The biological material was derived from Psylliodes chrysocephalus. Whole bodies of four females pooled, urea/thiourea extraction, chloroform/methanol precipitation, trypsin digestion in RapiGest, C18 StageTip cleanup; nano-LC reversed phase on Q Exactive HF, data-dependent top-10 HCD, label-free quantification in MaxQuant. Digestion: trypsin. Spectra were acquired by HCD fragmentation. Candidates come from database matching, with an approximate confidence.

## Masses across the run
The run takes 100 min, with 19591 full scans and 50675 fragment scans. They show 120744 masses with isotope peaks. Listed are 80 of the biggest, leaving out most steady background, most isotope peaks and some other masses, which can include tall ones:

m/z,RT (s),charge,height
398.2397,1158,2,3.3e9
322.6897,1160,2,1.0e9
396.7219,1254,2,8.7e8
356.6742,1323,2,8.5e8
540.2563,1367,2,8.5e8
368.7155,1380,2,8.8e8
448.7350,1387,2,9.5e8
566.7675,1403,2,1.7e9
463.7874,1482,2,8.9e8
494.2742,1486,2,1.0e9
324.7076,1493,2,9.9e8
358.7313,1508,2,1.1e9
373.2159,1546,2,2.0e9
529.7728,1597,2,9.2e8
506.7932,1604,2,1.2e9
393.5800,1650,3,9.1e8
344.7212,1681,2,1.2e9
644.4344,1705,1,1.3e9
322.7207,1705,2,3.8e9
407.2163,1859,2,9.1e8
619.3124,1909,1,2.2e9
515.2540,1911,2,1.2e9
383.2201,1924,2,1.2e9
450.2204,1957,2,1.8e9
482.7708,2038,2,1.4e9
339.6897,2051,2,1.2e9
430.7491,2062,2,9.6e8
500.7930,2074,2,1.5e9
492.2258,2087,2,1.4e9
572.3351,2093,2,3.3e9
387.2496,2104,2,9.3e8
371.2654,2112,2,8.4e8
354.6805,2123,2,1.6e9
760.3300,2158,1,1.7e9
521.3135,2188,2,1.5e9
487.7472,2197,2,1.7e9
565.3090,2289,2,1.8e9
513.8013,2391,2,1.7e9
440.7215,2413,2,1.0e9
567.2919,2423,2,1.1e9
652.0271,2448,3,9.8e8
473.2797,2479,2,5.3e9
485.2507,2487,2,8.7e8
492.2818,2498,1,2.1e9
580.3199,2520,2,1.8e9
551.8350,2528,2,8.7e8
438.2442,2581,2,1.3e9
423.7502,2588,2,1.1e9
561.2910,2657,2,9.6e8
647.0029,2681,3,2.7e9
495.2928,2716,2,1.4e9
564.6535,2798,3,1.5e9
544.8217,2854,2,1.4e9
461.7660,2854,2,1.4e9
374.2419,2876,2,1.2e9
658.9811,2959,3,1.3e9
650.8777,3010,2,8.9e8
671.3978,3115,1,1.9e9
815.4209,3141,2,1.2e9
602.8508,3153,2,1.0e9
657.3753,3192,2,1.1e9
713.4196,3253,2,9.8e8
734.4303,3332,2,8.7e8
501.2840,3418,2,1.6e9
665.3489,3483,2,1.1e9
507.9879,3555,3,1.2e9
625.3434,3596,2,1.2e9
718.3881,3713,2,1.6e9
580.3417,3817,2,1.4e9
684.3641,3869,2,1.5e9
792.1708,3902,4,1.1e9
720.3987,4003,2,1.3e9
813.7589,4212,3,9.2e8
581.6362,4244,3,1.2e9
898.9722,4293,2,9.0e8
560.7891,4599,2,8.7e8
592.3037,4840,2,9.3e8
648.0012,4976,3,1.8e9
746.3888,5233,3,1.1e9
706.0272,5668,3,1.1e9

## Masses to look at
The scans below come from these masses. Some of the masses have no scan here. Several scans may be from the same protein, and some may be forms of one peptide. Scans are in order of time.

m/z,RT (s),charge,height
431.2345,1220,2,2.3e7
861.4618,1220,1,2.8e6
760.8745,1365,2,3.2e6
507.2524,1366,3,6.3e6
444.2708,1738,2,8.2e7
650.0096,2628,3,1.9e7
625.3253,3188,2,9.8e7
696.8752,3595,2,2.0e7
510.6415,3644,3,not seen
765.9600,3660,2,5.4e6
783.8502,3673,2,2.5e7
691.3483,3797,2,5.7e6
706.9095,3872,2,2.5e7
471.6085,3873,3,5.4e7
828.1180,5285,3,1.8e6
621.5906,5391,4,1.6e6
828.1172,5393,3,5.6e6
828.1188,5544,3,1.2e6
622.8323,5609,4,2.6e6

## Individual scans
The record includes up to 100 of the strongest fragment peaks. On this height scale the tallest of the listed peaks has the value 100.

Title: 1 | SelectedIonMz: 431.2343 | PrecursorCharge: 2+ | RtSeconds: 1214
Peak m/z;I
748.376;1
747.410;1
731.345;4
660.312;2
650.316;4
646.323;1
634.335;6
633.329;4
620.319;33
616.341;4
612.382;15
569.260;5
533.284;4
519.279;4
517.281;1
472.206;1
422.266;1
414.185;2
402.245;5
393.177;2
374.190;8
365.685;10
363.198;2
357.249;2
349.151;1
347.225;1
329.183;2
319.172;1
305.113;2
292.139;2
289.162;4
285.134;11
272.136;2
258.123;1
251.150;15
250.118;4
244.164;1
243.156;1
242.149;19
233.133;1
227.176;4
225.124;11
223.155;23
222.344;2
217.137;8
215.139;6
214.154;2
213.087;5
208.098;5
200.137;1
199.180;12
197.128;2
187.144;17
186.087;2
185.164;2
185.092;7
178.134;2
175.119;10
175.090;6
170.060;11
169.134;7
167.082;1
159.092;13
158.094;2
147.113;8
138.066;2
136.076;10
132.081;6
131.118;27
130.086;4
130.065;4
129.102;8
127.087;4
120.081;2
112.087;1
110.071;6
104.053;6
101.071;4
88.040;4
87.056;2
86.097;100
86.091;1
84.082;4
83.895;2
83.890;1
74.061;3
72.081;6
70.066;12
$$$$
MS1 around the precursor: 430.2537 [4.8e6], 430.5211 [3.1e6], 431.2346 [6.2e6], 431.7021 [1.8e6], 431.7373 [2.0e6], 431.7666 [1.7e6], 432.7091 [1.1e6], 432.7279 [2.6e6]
Candidate peptides:
* LQSMLNR (confident, 99%)
Fragment annotation: y1 (175.119) | y2 (289.162) | y3 (402.245) | y4 (533.284) | y5 (620.319) | y6 (748.376) | b2 (242.149) | b3 (329.183) | y1-NH3 (158.094) | y2-NH3 (272.136) | y6-NH3 (731.345) | y6-H2O++ (365.685) | b2-NH3 (225.124) | a2 (214.154) | imm(L/I) (86.097) | imm(N) (87.056) | imm(Q) (101.071) | imm(M) (104.053) | imm(R-NH3) (112.087)

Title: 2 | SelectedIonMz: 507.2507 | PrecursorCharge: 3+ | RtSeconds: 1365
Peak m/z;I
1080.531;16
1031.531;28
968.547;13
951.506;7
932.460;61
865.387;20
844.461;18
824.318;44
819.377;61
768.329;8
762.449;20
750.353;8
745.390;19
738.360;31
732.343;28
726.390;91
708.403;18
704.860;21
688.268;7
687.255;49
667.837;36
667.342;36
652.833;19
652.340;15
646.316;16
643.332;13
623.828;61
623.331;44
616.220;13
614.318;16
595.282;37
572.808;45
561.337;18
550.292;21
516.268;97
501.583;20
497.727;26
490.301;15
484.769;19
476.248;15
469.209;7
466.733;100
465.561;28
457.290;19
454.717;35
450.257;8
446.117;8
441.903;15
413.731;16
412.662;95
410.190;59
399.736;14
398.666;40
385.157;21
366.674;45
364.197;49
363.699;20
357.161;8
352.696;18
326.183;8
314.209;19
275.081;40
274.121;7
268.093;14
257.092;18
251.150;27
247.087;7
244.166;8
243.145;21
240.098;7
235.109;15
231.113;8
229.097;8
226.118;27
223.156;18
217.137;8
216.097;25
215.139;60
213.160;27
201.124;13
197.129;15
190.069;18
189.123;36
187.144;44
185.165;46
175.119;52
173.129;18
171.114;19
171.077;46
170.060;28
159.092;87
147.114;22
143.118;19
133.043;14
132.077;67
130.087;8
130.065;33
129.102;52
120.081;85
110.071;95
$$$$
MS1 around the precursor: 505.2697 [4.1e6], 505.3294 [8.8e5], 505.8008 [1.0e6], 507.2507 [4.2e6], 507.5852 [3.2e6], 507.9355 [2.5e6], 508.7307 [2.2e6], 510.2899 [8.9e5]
Candidate peptides:
* NC[Carbamidomethyl]TLVLSHQYER (probable, 95%)
Fragment annotation: y1 (175.119) | y4 (595.282) | y5 (732.343) | y5++ (366.674) | y6 (819.377) | y6++ (410.190) | y7 (932.460) | y7++ (466.733) | y8 (1031.531) | y8++ (516.268) | y9++ (572.808) | y10++ (623.331) | b2 (275.081) | b8-NH3++ (454.717) | a2 (247.087) | internal TLV (314.209) | imm(H) (110.071) | imm(C(cam)) (133.043) | y10++ isotope (623.828)

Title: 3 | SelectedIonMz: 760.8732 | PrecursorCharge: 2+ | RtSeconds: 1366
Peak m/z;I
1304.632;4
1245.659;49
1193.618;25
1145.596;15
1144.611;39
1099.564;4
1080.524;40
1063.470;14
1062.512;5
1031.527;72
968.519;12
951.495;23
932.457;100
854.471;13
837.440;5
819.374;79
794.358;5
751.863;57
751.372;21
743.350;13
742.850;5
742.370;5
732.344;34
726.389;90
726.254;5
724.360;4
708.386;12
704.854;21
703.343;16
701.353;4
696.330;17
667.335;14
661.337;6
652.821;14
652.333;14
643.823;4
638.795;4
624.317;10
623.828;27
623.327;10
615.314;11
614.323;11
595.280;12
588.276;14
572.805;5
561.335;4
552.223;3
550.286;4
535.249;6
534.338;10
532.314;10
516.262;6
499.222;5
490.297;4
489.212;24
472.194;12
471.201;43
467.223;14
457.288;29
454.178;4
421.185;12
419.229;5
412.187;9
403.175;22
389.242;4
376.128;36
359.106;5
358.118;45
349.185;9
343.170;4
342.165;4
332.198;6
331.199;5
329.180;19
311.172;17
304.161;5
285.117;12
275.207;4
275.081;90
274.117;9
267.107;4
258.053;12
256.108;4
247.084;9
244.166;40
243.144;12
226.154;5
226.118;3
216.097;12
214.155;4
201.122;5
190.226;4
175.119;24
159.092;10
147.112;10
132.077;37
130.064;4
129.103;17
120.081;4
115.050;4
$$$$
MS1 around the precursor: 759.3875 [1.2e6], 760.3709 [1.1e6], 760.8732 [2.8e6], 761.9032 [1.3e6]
Candidate peptides:
* NC[Carbamidomethyl]TLVLSHQYER picked at isotope +1 (confident, 99%)
Fragment annotation: y1 (175.119) | y2 (304.161) | y3 (467.223) | y4 (595.280) | y5 (732.344) | y6 (819.374) | y7 (932.457) | y8 (1031.527) | y8++ (516.262) | y9 (1144.611) | y9++ (572.805) | y10 (1245.659) | y10++ (623.327) | y11++ (703.343) | b2 (275.081) | b3 (376.128) | b4 (489.212) | b5 (588.276) | y10-H2O++ (614.323) | b2-NH3 (258.053) | b3-H2O (358.118) | b3-NH3 (359.106) | b4-H2O (471.201) | a2 (247.084) | prec-H2O++ (751.372) | prec-NH3++ (751.863) | internal LS (201.122) | y10++ isotope (623.828)

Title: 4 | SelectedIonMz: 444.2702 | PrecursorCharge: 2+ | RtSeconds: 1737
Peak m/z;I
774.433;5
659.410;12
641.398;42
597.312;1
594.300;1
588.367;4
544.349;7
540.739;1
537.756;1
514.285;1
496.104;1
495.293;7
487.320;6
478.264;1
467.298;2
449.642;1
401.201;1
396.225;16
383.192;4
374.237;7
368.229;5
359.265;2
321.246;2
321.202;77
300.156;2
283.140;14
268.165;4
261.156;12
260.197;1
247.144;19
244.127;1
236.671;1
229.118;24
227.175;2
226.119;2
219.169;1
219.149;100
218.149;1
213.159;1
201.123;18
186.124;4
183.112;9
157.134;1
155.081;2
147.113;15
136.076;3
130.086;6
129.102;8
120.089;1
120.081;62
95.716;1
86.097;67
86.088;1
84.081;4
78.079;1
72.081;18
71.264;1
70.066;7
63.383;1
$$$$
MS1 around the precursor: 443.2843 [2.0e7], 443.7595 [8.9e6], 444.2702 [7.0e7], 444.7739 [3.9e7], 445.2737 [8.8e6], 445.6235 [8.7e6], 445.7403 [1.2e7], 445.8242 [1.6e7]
Candidate peptides:
* FVPGQLVK (probable, 95%)
Fragment annotation: y1 (147.113) | y3 (359.265) | y4 (487.320) | y5 (544.349) | y6 (641.398) | y6++ (321.202) | b2 (247.144) | y1-H2O (129.102) | y1-NH3 (130.086) | a2 (219.149) | internal PG (155.081) | internal LV (213.159) | internal PGQ (283.140) | internal PGQL (396.225) | internal PGQLV (495.293) | imm(P) (70.066) | imm(V) (72.081) | imm(K-NH3) (84.081) | imm(L/I) (86.097) | imm(F) (120.081)

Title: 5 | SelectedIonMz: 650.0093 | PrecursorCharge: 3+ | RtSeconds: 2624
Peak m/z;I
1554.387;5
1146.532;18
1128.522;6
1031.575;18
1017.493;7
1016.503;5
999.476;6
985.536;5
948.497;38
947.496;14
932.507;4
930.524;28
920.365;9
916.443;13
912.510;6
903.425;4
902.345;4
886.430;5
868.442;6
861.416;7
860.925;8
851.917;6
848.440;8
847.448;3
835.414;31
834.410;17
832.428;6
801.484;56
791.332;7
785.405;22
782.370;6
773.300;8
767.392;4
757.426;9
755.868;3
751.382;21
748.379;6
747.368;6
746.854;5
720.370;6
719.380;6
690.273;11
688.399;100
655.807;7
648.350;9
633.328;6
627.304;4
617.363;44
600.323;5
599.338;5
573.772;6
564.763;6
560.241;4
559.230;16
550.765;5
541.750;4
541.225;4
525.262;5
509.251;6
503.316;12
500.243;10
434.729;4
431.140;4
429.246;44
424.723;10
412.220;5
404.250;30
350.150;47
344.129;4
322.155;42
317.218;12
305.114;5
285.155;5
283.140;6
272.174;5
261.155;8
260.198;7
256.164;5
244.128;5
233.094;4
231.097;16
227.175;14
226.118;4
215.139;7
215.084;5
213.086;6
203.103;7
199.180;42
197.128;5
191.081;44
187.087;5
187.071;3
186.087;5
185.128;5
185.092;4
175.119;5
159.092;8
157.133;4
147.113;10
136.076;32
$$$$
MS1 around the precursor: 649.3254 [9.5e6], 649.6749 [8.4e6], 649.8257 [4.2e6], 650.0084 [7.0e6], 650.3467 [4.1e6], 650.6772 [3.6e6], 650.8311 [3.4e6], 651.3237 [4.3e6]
Candidate peptides:
* IIKDEGEMTEIANVSGLK picked at isotope +1 (confident, 99%)
Fragment annotation: y1 (147.113) | y2 (260.198) | y3 (317.218) | y4 (404.250) | y5 (503.316) | y6 (617.363) | y7 (688.399) | y8 (801.484) | y9 (930.524) | y10 (1031.575) | y16++ (860.925) | b2 (227.175) | b5 (599.338) | b7 (785.405) | b8 (916.443) | b9 (1017.493) | b9++ (509.251) | b10 (1146.532) | b10++ (573.772) | y9-H2O (912.510) | y16-H2O++ (851.917) | b7-H2O (767.392) | b9-H2O (999.476) | b9-H2O++ (500.243) | b10-H2O (1128.522) | b10-H2O++ (564.763) | b16-H2O++ (835.414) | a2 (199.180) | internal IA-CO (157.133) | internal IA (185.128) | internal AN (186.087) | internal EG (187.071) | internal TE-CO (203.103) | internal TE-H2O (213.086) | internal MT-H2O (215.084) | internal TE (231.097) | internal MT (233.094) | internal KD (244.128) | internal ANV (285.155) | internal DEGE (431.140)

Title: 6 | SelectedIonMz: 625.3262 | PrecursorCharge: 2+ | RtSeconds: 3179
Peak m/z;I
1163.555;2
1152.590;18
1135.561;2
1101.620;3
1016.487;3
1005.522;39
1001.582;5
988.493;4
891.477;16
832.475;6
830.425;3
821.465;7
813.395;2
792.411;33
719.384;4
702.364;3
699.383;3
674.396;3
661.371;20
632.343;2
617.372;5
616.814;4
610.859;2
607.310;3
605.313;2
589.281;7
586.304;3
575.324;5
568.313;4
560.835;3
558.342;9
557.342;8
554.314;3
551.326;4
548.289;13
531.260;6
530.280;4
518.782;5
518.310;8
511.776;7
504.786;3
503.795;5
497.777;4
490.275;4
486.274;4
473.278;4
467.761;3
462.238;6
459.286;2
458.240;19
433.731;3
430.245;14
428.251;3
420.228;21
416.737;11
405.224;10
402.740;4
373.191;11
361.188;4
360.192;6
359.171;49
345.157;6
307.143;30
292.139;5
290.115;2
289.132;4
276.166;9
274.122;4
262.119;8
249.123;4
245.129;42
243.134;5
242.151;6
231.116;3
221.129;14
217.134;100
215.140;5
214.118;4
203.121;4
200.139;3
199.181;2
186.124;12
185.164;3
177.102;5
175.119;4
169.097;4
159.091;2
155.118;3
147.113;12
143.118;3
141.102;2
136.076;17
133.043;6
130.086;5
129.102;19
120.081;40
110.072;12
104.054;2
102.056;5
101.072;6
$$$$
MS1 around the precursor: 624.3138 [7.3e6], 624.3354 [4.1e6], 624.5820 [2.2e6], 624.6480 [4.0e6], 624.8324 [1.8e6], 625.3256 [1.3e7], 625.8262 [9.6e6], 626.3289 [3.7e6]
Candidate peptides:
* PFNVMLQLC[Carbamidomethyl]K (confident, 99%)
Fragment annotation: y1 (147.113) | y2 (307.143) | y3 (420.228) | y4 (548.289) | y5 (661.371) | y6 (792.411) | y7 (891.477) | y8 (1005.522) | y9 (1152.590) | b2 (245.129) | b3 (359.171) | b4 (458.240) | b5 (589.281) | b6 (702.364) | b7 (830.425) | y1-H2O (129.102) | y1-NH3 (130.086) | y2-H2O (289.132) | y2-NH3 (290.115) | y4-H2O (530.280) | y4-NH3 (531.260) | y8-NH3 (988.493) | y9-NH3 (1135.561) | b7-NH3 (813.395) | a2 (217.134) | a4 (430.245) | prec-NH3++ (616.814) | internal NV-CO (186.124) | internal VM-CO (203.121) | internal NV (214.118) | internal VM (231.116) | internal LQ (242.151) | internal FN (262.119) | internal LC[Carbamidomethyl] (274.122) | internal NVM (345.157) | internal FNV (361.188) | internal MLQ (373.191) | internal MLQL (486.274) | imm(Q) (101.072) | imm(M) (104.054) | imm(F) (120.081) | imm(C(cam)) (133.043)

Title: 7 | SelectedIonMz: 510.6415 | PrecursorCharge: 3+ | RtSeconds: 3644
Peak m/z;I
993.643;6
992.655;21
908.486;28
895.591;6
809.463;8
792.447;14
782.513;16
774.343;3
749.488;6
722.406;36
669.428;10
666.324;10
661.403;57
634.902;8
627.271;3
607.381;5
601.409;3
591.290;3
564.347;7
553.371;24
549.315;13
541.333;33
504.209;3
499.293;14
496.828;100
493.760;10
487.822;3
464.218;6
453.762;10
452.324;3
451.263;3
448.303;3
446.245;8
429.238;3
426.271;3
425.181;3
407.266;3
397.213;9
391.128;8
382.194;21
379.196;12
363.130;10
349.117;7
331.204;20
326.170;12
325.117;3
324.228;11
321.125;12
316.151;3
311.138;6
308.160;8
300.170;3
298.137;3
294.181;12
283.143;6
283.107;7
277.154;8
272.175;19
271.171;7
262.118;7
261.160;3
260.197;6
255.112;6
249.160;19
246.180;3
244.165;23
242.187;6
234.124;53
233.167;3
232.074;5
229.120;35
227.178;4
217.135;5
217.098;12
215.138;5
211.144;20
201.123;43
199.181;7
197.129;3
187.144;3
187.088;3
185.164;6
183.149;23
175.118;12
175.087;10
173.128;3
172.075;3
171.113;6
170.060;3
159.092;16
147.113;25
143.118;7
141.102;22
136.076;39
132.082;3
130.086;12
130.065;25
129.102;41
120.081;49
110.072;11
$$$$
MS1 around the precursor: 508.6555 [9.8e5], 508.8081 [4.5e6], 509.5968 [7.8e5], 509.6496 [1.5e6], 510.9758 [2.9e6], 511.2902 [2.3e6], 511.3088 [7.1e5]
Candidate peptides:
* NFYLPLLKPLSPK (confident, 99%)
Fragment annotation: y1 (147.113) | y2 (244.165) | y5 (541.333) | y5++ (271.171) | y6 (669.428) | y7 (782.513) | y8 (895.591) | y8++ (448.303) | y9 (992.655) | y9++ (496.828) | y10++ (553.371) | y11++ (634.902) | b2 (262.118) | b3 (425.181) | y1-H2O (129.102) | y1-NH3 (130.086) | y4-H2O (426.271) | y9-H2O++ (487.822) | a2 (234.124) | internal LPL (324.228) | internal PLLK (452.324) | imm(F) (120.081) | imm(Y) (136.076)
Likely interfering peptide: IWDSIIFK (2+, m/z 511.29): y2 (294.181) | b2 (300.170) | y3 (407.266) | y5 (607.381) | y6 (722.406) | y7 (908.486)

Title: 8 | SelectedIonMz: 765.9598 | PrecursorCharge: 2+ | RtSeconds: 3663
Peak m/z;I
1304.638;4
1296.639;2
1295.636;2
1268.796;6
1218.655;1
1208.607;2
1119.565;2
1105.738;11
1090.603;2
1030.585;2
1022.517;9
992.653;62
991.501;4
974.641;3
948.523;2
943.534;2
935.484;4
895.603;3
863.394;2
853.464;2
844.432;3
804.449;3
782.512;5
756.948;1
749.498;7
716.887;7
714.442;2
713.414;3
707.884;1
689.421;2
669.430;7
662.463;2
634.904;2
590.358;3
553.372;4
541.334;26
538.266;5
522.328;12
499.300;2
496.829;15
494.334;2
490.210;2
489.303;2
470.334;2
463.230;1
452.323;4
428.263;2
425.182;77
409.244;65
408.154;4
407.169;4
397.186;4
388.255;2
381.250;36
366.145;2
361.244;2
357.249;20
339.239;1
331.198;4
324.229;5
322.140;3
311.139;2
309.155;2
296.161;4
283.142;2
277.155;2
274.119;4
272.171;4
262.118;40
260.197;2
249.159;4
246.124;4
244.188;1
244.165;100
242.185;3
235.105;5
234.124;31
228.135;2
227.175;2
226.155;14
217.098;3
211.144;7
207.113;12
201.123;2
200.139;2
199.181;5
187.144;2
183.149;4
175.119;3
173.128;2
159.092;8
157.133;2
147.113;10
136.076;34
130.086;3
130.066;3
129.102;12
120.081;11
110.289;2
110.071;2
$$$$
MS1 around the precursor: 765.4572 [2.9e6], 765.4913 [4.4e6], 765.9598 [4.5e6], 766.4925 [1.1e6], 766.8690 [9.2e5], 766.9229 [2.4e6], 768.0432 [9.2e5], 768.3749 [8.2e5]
Candidate peptides:
* NFYLPLLKPLSPK picked at isotope +1 (confident, 99%)
Fragment annotation: y1 (147.113) | y2 (244.165) | y3 (331.198) | y5 (541.334) | y6 (669.430) | y7 (782.512) | y8 (895.603) | y9 (992.653) | y9++ (496.829) | y10 (1105.738) | y10++ (553.372) | y11 (1268.796) | y11++ (634.904) | b2 (262.118) | b3 (425.182) | b4 (538.266) | y1-H2O (129.102) | y1-NH3 (130.086) | y2-H2O (226.155) | y9-H2O (974.641) | b3-H2O (407.169) | b3-NH3 (408.154) | a2 (234.124) | a3 (397.186) | prec-NH3++ (756.948) | internal LS-CO (173.128) | internal LP-CO (183.149) | internal LL-CO (199.181) | internal LS (201.123) | internal LP (211.144) | internal LL (227.175) | internal LK (242.185) | internal YL-CO (249.159) | internal YL (277.155) | internal FY-CO (283.142) | internal FY (311.139) | internal LPL (324.229) | internal LKP (339.239) | internal PLLK (452.323) | internal PLLKPL (662.463) | imm(F) (120.081) | imm(Y) (136.076)

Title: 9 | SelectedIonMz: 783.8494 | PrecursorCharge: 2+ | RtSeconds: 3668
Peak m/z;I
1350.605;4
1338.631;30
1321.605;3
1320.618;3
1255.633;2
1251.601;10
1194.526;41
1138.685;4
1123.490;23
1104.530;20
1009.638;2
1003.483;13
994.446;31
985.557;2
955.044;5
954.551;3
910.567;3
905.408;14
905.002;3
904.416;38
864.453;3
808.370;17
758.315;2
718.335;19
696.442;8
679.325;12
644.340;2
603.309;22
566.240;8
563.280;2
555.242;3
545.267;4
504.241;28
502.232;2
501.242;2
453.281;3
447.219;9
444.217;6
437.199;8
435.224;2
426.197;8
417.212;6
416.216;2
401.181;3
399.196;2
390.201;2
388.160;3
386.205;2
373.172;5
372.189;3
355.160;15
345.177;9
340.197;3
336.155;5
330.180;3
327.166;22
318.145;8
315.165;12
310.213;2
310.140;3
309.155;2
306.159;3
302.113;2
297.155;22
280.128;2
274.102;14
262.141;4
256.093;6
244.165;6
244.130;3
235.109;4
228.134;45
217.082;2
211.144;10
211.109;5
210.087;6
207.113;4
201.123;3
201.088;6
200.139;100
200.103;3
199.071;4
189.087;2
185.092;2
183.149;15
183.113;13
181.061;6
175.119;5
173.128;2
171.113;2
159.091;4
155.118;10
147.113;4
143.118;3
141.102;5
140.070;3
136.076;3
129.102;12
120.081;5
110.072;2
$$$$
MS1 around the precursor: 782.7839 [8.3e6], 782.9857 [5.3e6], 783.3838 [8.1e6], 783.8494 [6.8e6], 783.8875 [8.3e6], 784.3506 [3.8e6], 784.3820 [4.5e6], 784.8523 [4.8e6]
Candidate peptides:
* ESGVAEWELEMMR (confident, 99%)
Fragment annotation: y1 (175.119) | y2 (306.159) | y3 (437.199) | y4 (566.240) | y5 (679.325) | y6 (808.370) | y7 (994.446) | y8 (1123.490) | y9 (1194.526) | y11 (1350.605) | b2 (217.082) | b3 (274.102) | b4 (373.172) | b2-H2O (199.071) | b3-H2O (256.093) | b4-H2O (355.160) | b5-H2O (426.197) | b6-H2O (555.242) | a2 (189.087) | a4 (345.177) | internal SGV (244.130) | imm(W) (159.091)
Likely interfering peptide: NISFTVWDVGGQDK (2+, m/z 783.38): y1 (147.113) | b2 (228.134) | y2 (262.141) | b3 (315.165) | y3 (390.201) | y4 (447.219) | y5 (504.241) | b5 (563.280) | y6 (603.309) | y7 (718.335) | y8 (904.416) | y9 (1003.483) | y10 (1104.530) | y11 (1251.601) | y12 (1338.631)

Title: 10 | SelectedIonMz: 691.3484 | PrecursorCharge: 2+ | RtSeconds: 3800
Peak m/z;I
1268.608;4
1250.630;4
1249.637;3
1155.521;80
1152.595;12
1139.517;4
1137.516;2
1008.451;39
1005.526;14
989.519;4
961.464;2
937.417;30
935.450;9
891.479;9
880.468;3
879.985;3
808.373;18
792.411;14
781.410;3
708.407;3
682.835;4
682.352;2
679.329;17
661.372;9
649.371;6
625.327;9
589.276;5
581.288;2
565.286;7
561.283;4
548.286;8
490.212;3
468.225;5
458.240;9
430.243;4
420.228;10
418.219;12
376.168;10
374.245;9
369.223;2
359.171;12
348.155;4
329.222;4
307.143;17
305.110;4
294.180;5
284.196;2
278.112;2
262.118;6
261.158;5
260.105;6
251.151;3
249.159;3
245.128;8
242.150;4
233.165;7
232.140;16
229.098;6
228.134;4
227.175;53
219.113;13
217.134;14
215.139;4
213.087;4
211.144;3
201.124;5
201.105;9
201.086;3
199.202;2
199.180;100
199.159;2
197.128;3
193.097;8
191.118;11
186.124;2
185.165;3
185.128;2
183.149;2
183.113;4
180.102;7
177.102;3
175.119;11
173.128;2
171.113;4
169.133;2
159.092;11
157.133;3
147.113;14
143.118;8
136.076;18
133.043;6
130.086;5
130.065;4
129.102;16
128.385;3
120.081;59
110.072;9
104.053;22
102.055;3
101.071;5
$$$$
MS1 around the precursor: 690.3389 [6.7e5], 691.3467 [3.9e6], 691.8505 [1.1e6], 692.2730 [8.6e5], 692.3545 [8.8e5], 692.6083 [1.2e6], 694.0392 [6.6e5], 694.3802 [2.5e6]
Candidate peptides:
* MPFNVMLQLC[Carbamidomethyl]K picked at isotope +1 (confident, 99%)
Fragment annotation: y1 (147.113) | y2 (307.143) | y3 (420.228) | y4 (548.286) | y5 (661.372) | y6 (792.411) | y7 (891.479) | y8 (1005.526) | y9 (1152.595) | y10 (1249.637) | y10++ (625.327) | b2 (229.098) | b3 (376.168) | b4 (490.212) | b5 (589.276) | b8 (961.464) | y1-H2O (129.102) | y1-NH3 (130.086) | a2 (201.105) | a5 (561.283) | internal PFN (359.171) | internal PFNV (458.240) | imm(Q) (101.071) | imm(M) (104.053) | imm(F) (120.081) | imm(C(cam)) (133.043) | y10 isotope (1250.630)

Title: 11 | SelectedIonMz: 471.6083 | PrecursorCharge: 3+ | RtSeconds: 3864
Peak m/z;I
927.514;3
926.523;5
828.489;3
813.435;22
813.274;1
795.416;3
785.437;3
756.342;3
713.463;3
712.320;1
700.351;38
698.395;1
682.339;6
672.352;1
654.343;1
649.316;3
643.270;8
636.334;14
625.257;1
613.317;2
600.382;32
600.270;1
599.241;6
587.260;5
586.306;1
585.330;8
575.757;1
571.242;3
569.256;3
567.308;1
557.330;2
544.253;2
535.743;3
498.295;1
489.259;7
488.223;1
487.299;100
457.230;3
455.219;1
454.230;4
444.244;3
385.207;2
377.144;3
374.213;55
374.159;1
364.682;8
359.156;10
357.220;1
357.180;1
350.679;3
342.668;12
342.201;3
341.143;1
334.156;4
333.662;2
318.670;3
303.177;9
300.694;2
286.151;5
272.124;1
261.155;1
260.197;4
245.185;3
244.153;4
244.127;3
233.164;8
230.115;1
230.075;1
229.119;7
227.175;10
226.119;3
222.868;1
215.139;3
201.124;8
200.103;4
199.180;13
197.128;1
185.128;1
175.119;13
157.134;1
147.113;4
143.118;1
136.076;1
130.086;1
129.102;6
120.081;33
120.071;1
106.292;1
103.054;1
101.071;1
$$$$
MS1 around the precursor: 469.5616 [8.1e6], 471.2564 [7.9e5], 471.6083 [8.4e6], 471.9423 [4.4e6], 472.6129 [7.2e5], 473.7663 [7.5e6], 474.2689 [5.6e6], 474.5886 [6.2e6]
Candidate peptides:
* DKDIIDIIIAQR (confident, 99%)
Fragment annotation: y1 (175.119) | y2 (303.177) | y3 (374.213) | y4 (487.299) | y4++ (244.153) | y5 (600.382) | y5++ (300.694) | y6 (713.463) | y7 (828.489) | b2 (244.127) | b3 (359.156) | b5 (585.330) | b6 (700.351) | b6++ (350.679) | b7 (813.435) | b8 (926.523) | y2-NH3 (286.151) | b2-H2O (226.119) | b3-H2O (341.143) | b4-H2O (454.230) | b4-NH3 (455.219) | b5-H2O (567.308) | b6-H2O (682.339) | b7-H2O (795.416) | a5 (557.330) | a6 (672.352) | a7 (785.437) | internal IA-CO (157.134) | internal IA (185.128) | internal II-CO (199.180) | internal AQ (200.103) | internal DI-CO (201.124) | internal II (227.175) | internal DI (229.119) | internal DII (342.201) | internal DIID (457.230) | imm(Q) (101.071)

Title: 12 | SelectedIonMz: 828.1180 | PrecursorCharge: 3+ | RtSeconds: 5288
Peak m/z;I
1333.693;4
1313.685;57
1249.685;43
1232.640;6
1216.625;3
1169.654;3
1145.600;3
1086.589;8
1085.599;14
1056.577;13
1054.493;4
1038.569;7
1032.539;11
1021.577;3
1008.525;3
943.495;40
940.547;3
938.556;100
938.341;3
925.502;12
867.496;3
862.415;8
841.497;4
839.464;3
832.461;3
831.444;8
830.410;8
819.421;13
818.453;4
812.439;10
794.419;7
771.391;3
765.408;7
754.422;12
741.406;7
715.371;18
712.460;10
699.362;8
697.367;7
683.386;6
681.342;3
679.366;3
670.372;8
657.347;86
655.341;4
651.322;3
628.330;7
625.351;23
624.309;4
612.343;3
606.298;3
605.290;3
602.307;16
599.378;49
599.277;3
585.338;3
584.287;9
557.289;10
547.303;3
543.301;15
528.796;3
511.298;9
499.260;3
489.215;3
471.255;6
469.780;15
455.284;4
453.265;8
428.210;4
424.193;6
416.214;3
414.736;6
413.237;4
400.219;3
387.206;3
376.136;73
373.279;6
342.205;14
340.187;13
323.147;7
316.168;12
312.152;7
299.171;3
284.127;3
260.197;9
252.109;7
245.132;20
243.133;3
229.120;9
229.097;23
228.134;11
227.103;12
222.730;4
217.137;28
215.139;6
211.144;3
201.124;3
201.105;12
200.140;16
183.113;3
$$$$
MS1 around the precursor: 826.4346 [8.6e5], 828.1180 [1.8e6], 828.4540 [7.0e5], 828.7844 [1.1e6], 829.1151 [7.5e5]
Candidate peptides:
* IMAAGSAIIDLLPMM[Oxidation]PEIPEIIK (confident, 98%)
Fragment annotation: y2 (260.197) | y3 (373.279) | y5 (599.378) | y6 (712.460) | y7 (841.497) | y8 (938.556) | y8++ (469.780) | y9 (1085.599) | y9++ (543.301) | y10 (1216.625) | y11 (1313.685) | y11++ (657.347) | b2 (245.132) | b3 (316.168) | b4 (387.206) | b7 (602.307) | b8 (715.371) | b10 (943.495) | b11 (1056.577) | b12 (1169.654) | y9-CH4SO++ (511.298) | y11-CH4SO (1249.685) | y11-CH4SO++ (625.351) | y14-NH3++ (819.421) | b7-H2O (584.287) | b8-H2O (697.367) | b11-H2O (1038.569) | a2 (217.137) | internal ID-CO (201.124) | internal LP (211.144) | internal EI-CO (215.139) | internal PE (227.103) | internal ID (229.120) | internal EI (243.133) | internal PEI (340.187) | internal IID (342.205) | internal PMM[Oxidation] (376.136) | internal AIID (413.237) | internal IIDL (455.284) | internal PEIPEI (679.366)

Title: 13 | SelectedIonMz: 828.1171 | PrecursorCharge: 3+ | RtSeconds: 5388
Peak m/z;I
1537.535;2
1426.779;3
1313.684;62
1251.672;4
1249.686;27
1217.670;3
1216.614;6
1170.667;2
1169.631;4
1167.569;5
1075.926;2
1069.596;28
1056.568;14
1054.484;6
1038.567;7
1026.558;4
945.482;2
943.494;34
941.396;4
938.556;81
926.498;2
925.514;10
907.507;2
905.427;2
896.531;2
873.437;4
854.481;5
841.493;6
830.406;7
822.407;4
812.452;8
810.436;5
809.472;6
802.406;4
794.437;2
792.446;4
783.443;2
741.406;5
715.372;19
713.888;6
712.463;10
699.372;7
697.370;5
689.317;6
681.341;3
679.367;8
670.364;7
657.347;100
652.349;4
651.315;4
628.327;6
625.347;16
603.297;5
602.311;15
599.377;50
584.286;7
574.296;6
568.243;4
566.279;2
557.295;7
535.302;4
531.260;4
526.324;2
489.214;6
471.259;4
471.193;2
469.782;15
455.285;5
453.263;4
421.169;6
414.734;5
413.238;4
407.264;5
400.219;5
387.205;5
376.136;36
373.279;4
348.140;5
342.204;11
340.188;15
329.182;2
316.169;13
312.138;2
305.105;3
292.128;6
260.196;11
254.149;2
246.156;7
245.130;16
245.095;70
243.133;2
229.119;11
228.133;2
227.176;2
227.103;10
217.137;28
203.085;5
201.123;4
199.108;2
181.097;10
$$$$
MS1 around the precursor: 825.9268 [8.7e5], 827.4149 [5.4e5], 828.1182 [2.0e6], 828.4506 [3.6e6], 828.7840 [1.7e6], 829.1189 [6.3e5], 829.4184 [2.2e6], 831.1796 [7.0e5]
The same precursor as scan 12, but 2 min later. A modification may sit on another residue here, which would move the fragments between the two sites. Recurring here: scan 12's y3, y5, y6, y7, y8, y8++, y11 and y11++.
Candidate peptides:
* IMAAGSAIIDLLPM[Oxidation]MPEIPEIIK (confident, 98%)
Fragment annotation: y2 (260.196) | y3 (373.279) | y5 (599.377) | y6 (712.463) | y7 (841.493) | y8 (938.556) | y8++ (469.782) | y9 (1069.596) | y9++ (535.302) | y11 (1313.684) | y11++ (657.347) | y12 (1426.779) | y12++ (713.888) | b2 (245.130) | b3 (316.169) | b4 (387.205) | b6 (531.260) | b8 (715.372) | b10 (943.494) | b11 (1056.568) | y11-CH4SO (1249.686) | y11-CH4SO++ (625.347) | b7-H2O (584.286) | b8-H2O (697.370) | b11-H2O (1038.567) | a2 (217.137) | internal PE-CO (199.108) | internal ID-CO (201.123) | internal MA (203.085) | internal PE (227.103) | internal II (227.176) | internal ID (229.119) | internal EI (243.133) | internal PM[Oxidation] (245.095) | internal GSAI (329.182) | internal PEI (340.188) | internal IID (342.204) | internal PM[Oxidation]M (376.136) | internal AIID (413.238) | internal IIDL (455.285) | internal PEIPE (566.279) | internal PEIPEI (679.367)

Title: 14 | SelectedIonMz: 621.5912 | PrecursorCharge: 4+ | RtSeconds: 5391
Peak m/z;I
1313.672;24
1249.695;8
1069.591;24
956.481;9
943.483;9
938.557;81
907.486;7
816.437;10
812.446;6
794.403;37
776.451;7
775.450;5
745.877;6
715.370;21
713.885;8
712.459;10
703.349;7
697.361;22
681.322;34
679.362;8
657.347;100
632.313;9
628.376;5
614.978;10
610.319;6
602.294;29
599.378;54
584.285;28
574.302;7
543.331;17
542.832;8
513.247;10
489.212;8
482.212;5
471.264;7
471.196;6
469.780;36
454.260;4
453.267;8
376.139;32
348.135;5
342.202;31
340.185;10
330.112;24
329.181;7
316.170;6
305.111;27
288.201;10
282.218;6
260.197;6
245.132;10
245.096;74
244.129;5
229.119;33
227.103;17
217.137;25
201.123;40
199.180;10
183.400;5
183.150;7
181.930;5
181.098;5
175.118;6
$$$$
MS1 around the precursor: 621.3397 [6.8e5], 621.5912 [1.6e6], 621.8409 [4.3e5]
Candidate peptides:
* IMAAGSAIIDLLPM[Oxidation]MPEIPEIIK picked at isotope +1 (probable, 90%)
* IMAAGSAIIDLLPMM[Oxidation]PEIPEIIK picked at isotope +1 (unlikely, 5%)
Fragment annotation (top candidate): y2 (260.197) | y5 (599.378) | y6 (712.459) | y8 (938.557) | y8++ (469.780) | y9 (1069.591) | y11 (1313.672) | y11++ (657.347) | y12++ (713.885) | b2 (245.132) | b3 (316.170) | b7 (602.294) | b8 (715.370) | b10 (943.483) | b6-H2O (513.247) | b7-H2O (584.285) | b8-H2O (697.361) | a2 (217.137) | a7 (574.302) | internal ID-CO (201.123) | internal PE (227.103) | internal ID (229.119) | internal PM[Oxidation] (245.096) | internal GSAI (329.181) | internal PEI (340.185) | internal IID (342.202) | internal IPEI (453.267) | internal LLPM[Oxidation] (471.264) | internal PEIPEI (679.362)

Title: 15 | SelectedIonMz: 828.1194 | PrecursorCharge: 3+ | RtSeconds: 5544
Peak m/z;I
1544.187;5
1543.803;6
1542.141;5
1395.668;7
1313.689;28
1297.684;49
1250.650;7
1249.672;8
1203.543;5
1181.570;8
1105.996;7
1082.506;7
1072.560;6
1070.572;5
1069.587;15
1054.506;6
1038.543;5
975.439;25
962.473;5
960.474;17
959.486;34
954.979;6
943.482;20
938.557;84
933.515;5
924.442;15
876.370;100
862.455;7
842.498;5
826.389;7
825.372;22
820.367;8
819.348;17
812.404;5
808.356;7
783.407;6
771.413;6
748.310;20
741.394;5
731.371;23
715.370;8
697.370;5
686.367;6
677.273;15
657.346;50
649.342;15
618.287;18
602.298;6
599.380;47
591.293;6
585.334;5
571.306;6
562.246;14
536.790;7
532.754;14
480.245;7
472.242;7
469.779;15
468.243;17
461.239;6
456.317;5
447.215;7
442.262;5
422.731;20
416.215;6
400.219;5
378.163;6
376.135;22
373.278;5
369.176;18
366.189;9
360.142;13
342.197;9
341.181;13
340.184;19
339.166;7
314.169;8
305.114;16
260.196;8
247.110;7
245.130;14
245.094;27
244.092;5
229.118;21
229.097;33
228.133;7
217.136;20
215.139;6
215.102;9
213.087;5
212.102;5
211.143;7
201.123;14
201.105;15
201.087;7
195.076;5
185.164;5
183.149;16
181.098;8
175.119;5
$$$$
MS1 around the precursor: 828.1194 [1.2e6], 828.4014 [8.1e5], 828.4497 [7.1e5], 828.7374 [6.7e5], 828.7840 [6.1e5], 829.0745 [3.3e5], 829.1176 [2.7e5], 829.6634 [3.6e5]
The same precursor as scan 12, but 4 min later. A modification may sit on another residue here, which would move the fragments between the two sites. Recurring here: that scan's y2, y3, y5, y8 and y8++.
Candidate peptides:
* IM[Oxidation]AAGSAIIDLLPMMPEIPEIIK (probable, 90%)
Fragment annotation: y2 (260.196) | y3 (373.278) | y5 (599.380) | y8 (938.557) | y8++ (469.779) | y9 (1069.587) | y11 (1297.684) | y11++ (649.342) | b7 (618.287) | b8 (731.371) | b10 (959.486) | b11 (1072.560) | y12-NH3++ (697.370) | internal PEI (340.184)

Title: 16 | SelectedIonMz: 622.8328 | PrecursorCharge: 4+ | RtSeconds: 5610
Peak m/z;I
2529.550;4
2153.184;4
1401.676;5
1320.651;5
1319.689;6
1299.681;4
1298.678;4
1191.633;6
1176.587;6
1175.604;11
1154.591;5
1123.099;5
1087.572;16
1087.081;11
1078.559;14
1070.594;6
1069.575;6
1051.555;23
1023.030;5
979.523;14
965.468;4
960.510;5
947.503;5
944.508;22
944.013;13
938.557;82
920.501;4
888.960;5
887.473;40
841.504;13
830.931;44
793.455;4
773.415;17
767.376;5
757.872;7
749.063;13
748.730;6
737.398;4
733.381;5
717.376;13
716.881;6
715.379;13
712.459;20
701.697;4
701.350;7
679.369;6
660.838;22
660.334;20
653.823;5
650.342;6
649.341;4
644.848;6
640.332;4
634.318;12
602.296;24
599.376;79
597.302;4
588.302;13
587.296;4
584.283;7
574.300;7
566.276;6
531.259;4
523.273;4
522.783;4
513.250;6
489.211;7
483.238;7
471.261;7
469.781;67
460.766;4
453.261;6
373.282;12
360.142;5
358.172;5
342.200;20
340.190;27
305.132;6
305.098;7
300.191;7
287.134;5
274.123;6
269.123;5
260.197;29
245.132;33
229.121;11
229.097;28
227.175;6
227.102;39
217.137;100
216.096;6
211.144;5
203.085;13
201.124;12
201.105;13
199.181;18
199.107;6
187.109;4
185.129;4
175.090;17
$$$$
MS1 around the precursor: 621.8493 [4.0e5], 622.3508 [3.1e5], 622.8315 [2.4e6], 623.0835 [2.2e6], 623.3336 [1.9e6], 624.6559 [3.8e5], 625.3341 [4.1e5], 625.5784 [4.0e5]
Against scan 15, this peptide measures about 5.97 Da heavier. The peaks in common include that scan's y2, y3, y5, y8, y8++, y9 and y11++. Shifted by that mass: that scan's b10 to 965.468.
Candidate peptides:
* IMAAGSAIIDLLPMMPEIPEIIK + a sodium ion in place of a proton (+21.982 Da) (site open) (probable, 90%)
Fragment annotation: y2 (260.197) | y3 (373.282) | y5 (599.376) | y5++ (300.191) | y6 (712.459) | y7 (841.504) | y8 (938.557) | y8++ (469.781) | y9 (1069.575) | y11++ (649.341) | y14++ (830.931) | y15++ (887.473) | y16++ (944.013) | y17++ (979.523) | y19++ (1051.555) | y20++ (1087.081) | b2 (245.132) | b6 (531.259) | b7 (602.296) | b8 (715.379) | b10 (965.468) | b11 (1078.559) | b12 (1191.633) | y11-H2O++ (640.332) | b6-H2O (513.250) | b7-H2O (584.283) | a2 (217.137) | a7 (574.300) | internal MA-CO (175.090) | internal AI (185.129) | internal PE-CO (199.107) | internal II-CO (199.181) | internal MA (203.085) | internal LP (211.144) | internal AGS (216.096) | internal PE (227.102) | internal II (227.175) | internal MAA (274.123) | internal AAGS (287.134) | internal PMM (360.142) | internal PEIPEI (679.369) | y16++ isotope (944.508)

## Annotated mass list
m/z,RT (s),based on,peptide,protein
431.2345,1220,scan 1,LQSMLNR,Uncharacterized protein (A0A9P0D3R4)
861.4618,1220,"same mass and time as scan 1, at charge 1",LQSMLNR,Uncharacterized protein (A0A9P0D3R4)
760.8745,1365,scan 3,NC[Carbamidomethyl]TLVLSHQYER picked at isotope +1,Uncharacterized protein (A0A9P0D3R4)
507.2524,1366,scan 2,NC[Carbamidomethyl]TLVLSHQYER,Uncharacterized protein (A0A9P0D3R4)
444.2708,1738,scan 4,FVPGQLVK,Uncharacterized protein (A0A9P0D3R4)
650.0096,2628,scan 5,IIKDEGEMTEIANVSGLK picked at isotope +1,Uncharacterized protein (A0A9P0D3R4)
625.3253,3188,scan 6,PFNVMLQLC[Carbamidomethyl]K,Uncharacterized protein (A0A9P0D3R4)
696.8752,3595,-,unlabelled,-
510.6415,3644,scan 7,NFYLPLLKPLSPK,Uncharacterized protein (A0A9P0D3R4)
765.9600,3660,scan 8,NFYLPLLKPLSPK picked at isotope +1,Uncharacterized protein (A0A9P0D3R4)
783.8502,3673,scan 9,ESGVAEWELEMMR,Uncharacterized protein (A0A9P0D3R4)
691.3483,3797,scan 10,MPFNVMLQLC[Carbamidomethyl]K picked at isotope +1,Uncharacterized protein (A0A9P0D3R4)
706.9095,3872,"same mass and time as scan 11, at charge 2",DKDIIDIIIAQR,Uncharacterized protein (A0A9P0D3R4)
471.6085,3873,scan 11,DKDIIDIIIAQR,Uncharacterized protein (A0A9P0D3R4)
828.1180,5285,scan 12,IMAAGSAIIDLLPMM[Oxidation]PEIPEIIK,Uncharacterized protein (A0A9P0D3R4)
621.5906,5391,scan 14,IMAAGSAIIDLLPM[Oxidation]MPEIPEIIK picked at isotope +1 (site uncertain),Uncharacterized protein (A0A9P0D3R4)
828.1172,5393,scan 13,IMAAGSAIIDLLPM[Oxidation]MPEIPEIIK,Uncharacterized protein (A0A9P0D3R4)
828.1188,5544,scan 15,IM[Oxidation]AAGSAIIDLLPMMPEIPEIIK,Uncharacterized protein (A0A9P0D3R4)
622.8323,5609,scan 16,IMAAGSAIIDLLPMMPEIPEIIK + a sodium ion in place of a proton (+21.982 Da) (site open),Uncharacterized protein (A0A9P0D3R4)

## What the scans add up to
- Scans 1, 2, 3, 4, 5, 6, 7, 8, 9, 10, 11, 12, 13, 14, 15 and 16: 10 peptides of Uncharacterized protein (PSYICH_LOCUS10994, A0A9P0D3R4). These scans cover residues 1-11, 22-34, 103-109, 126-137, 141-152, 211-223, 293-333 and 344-351 of its 648 residues.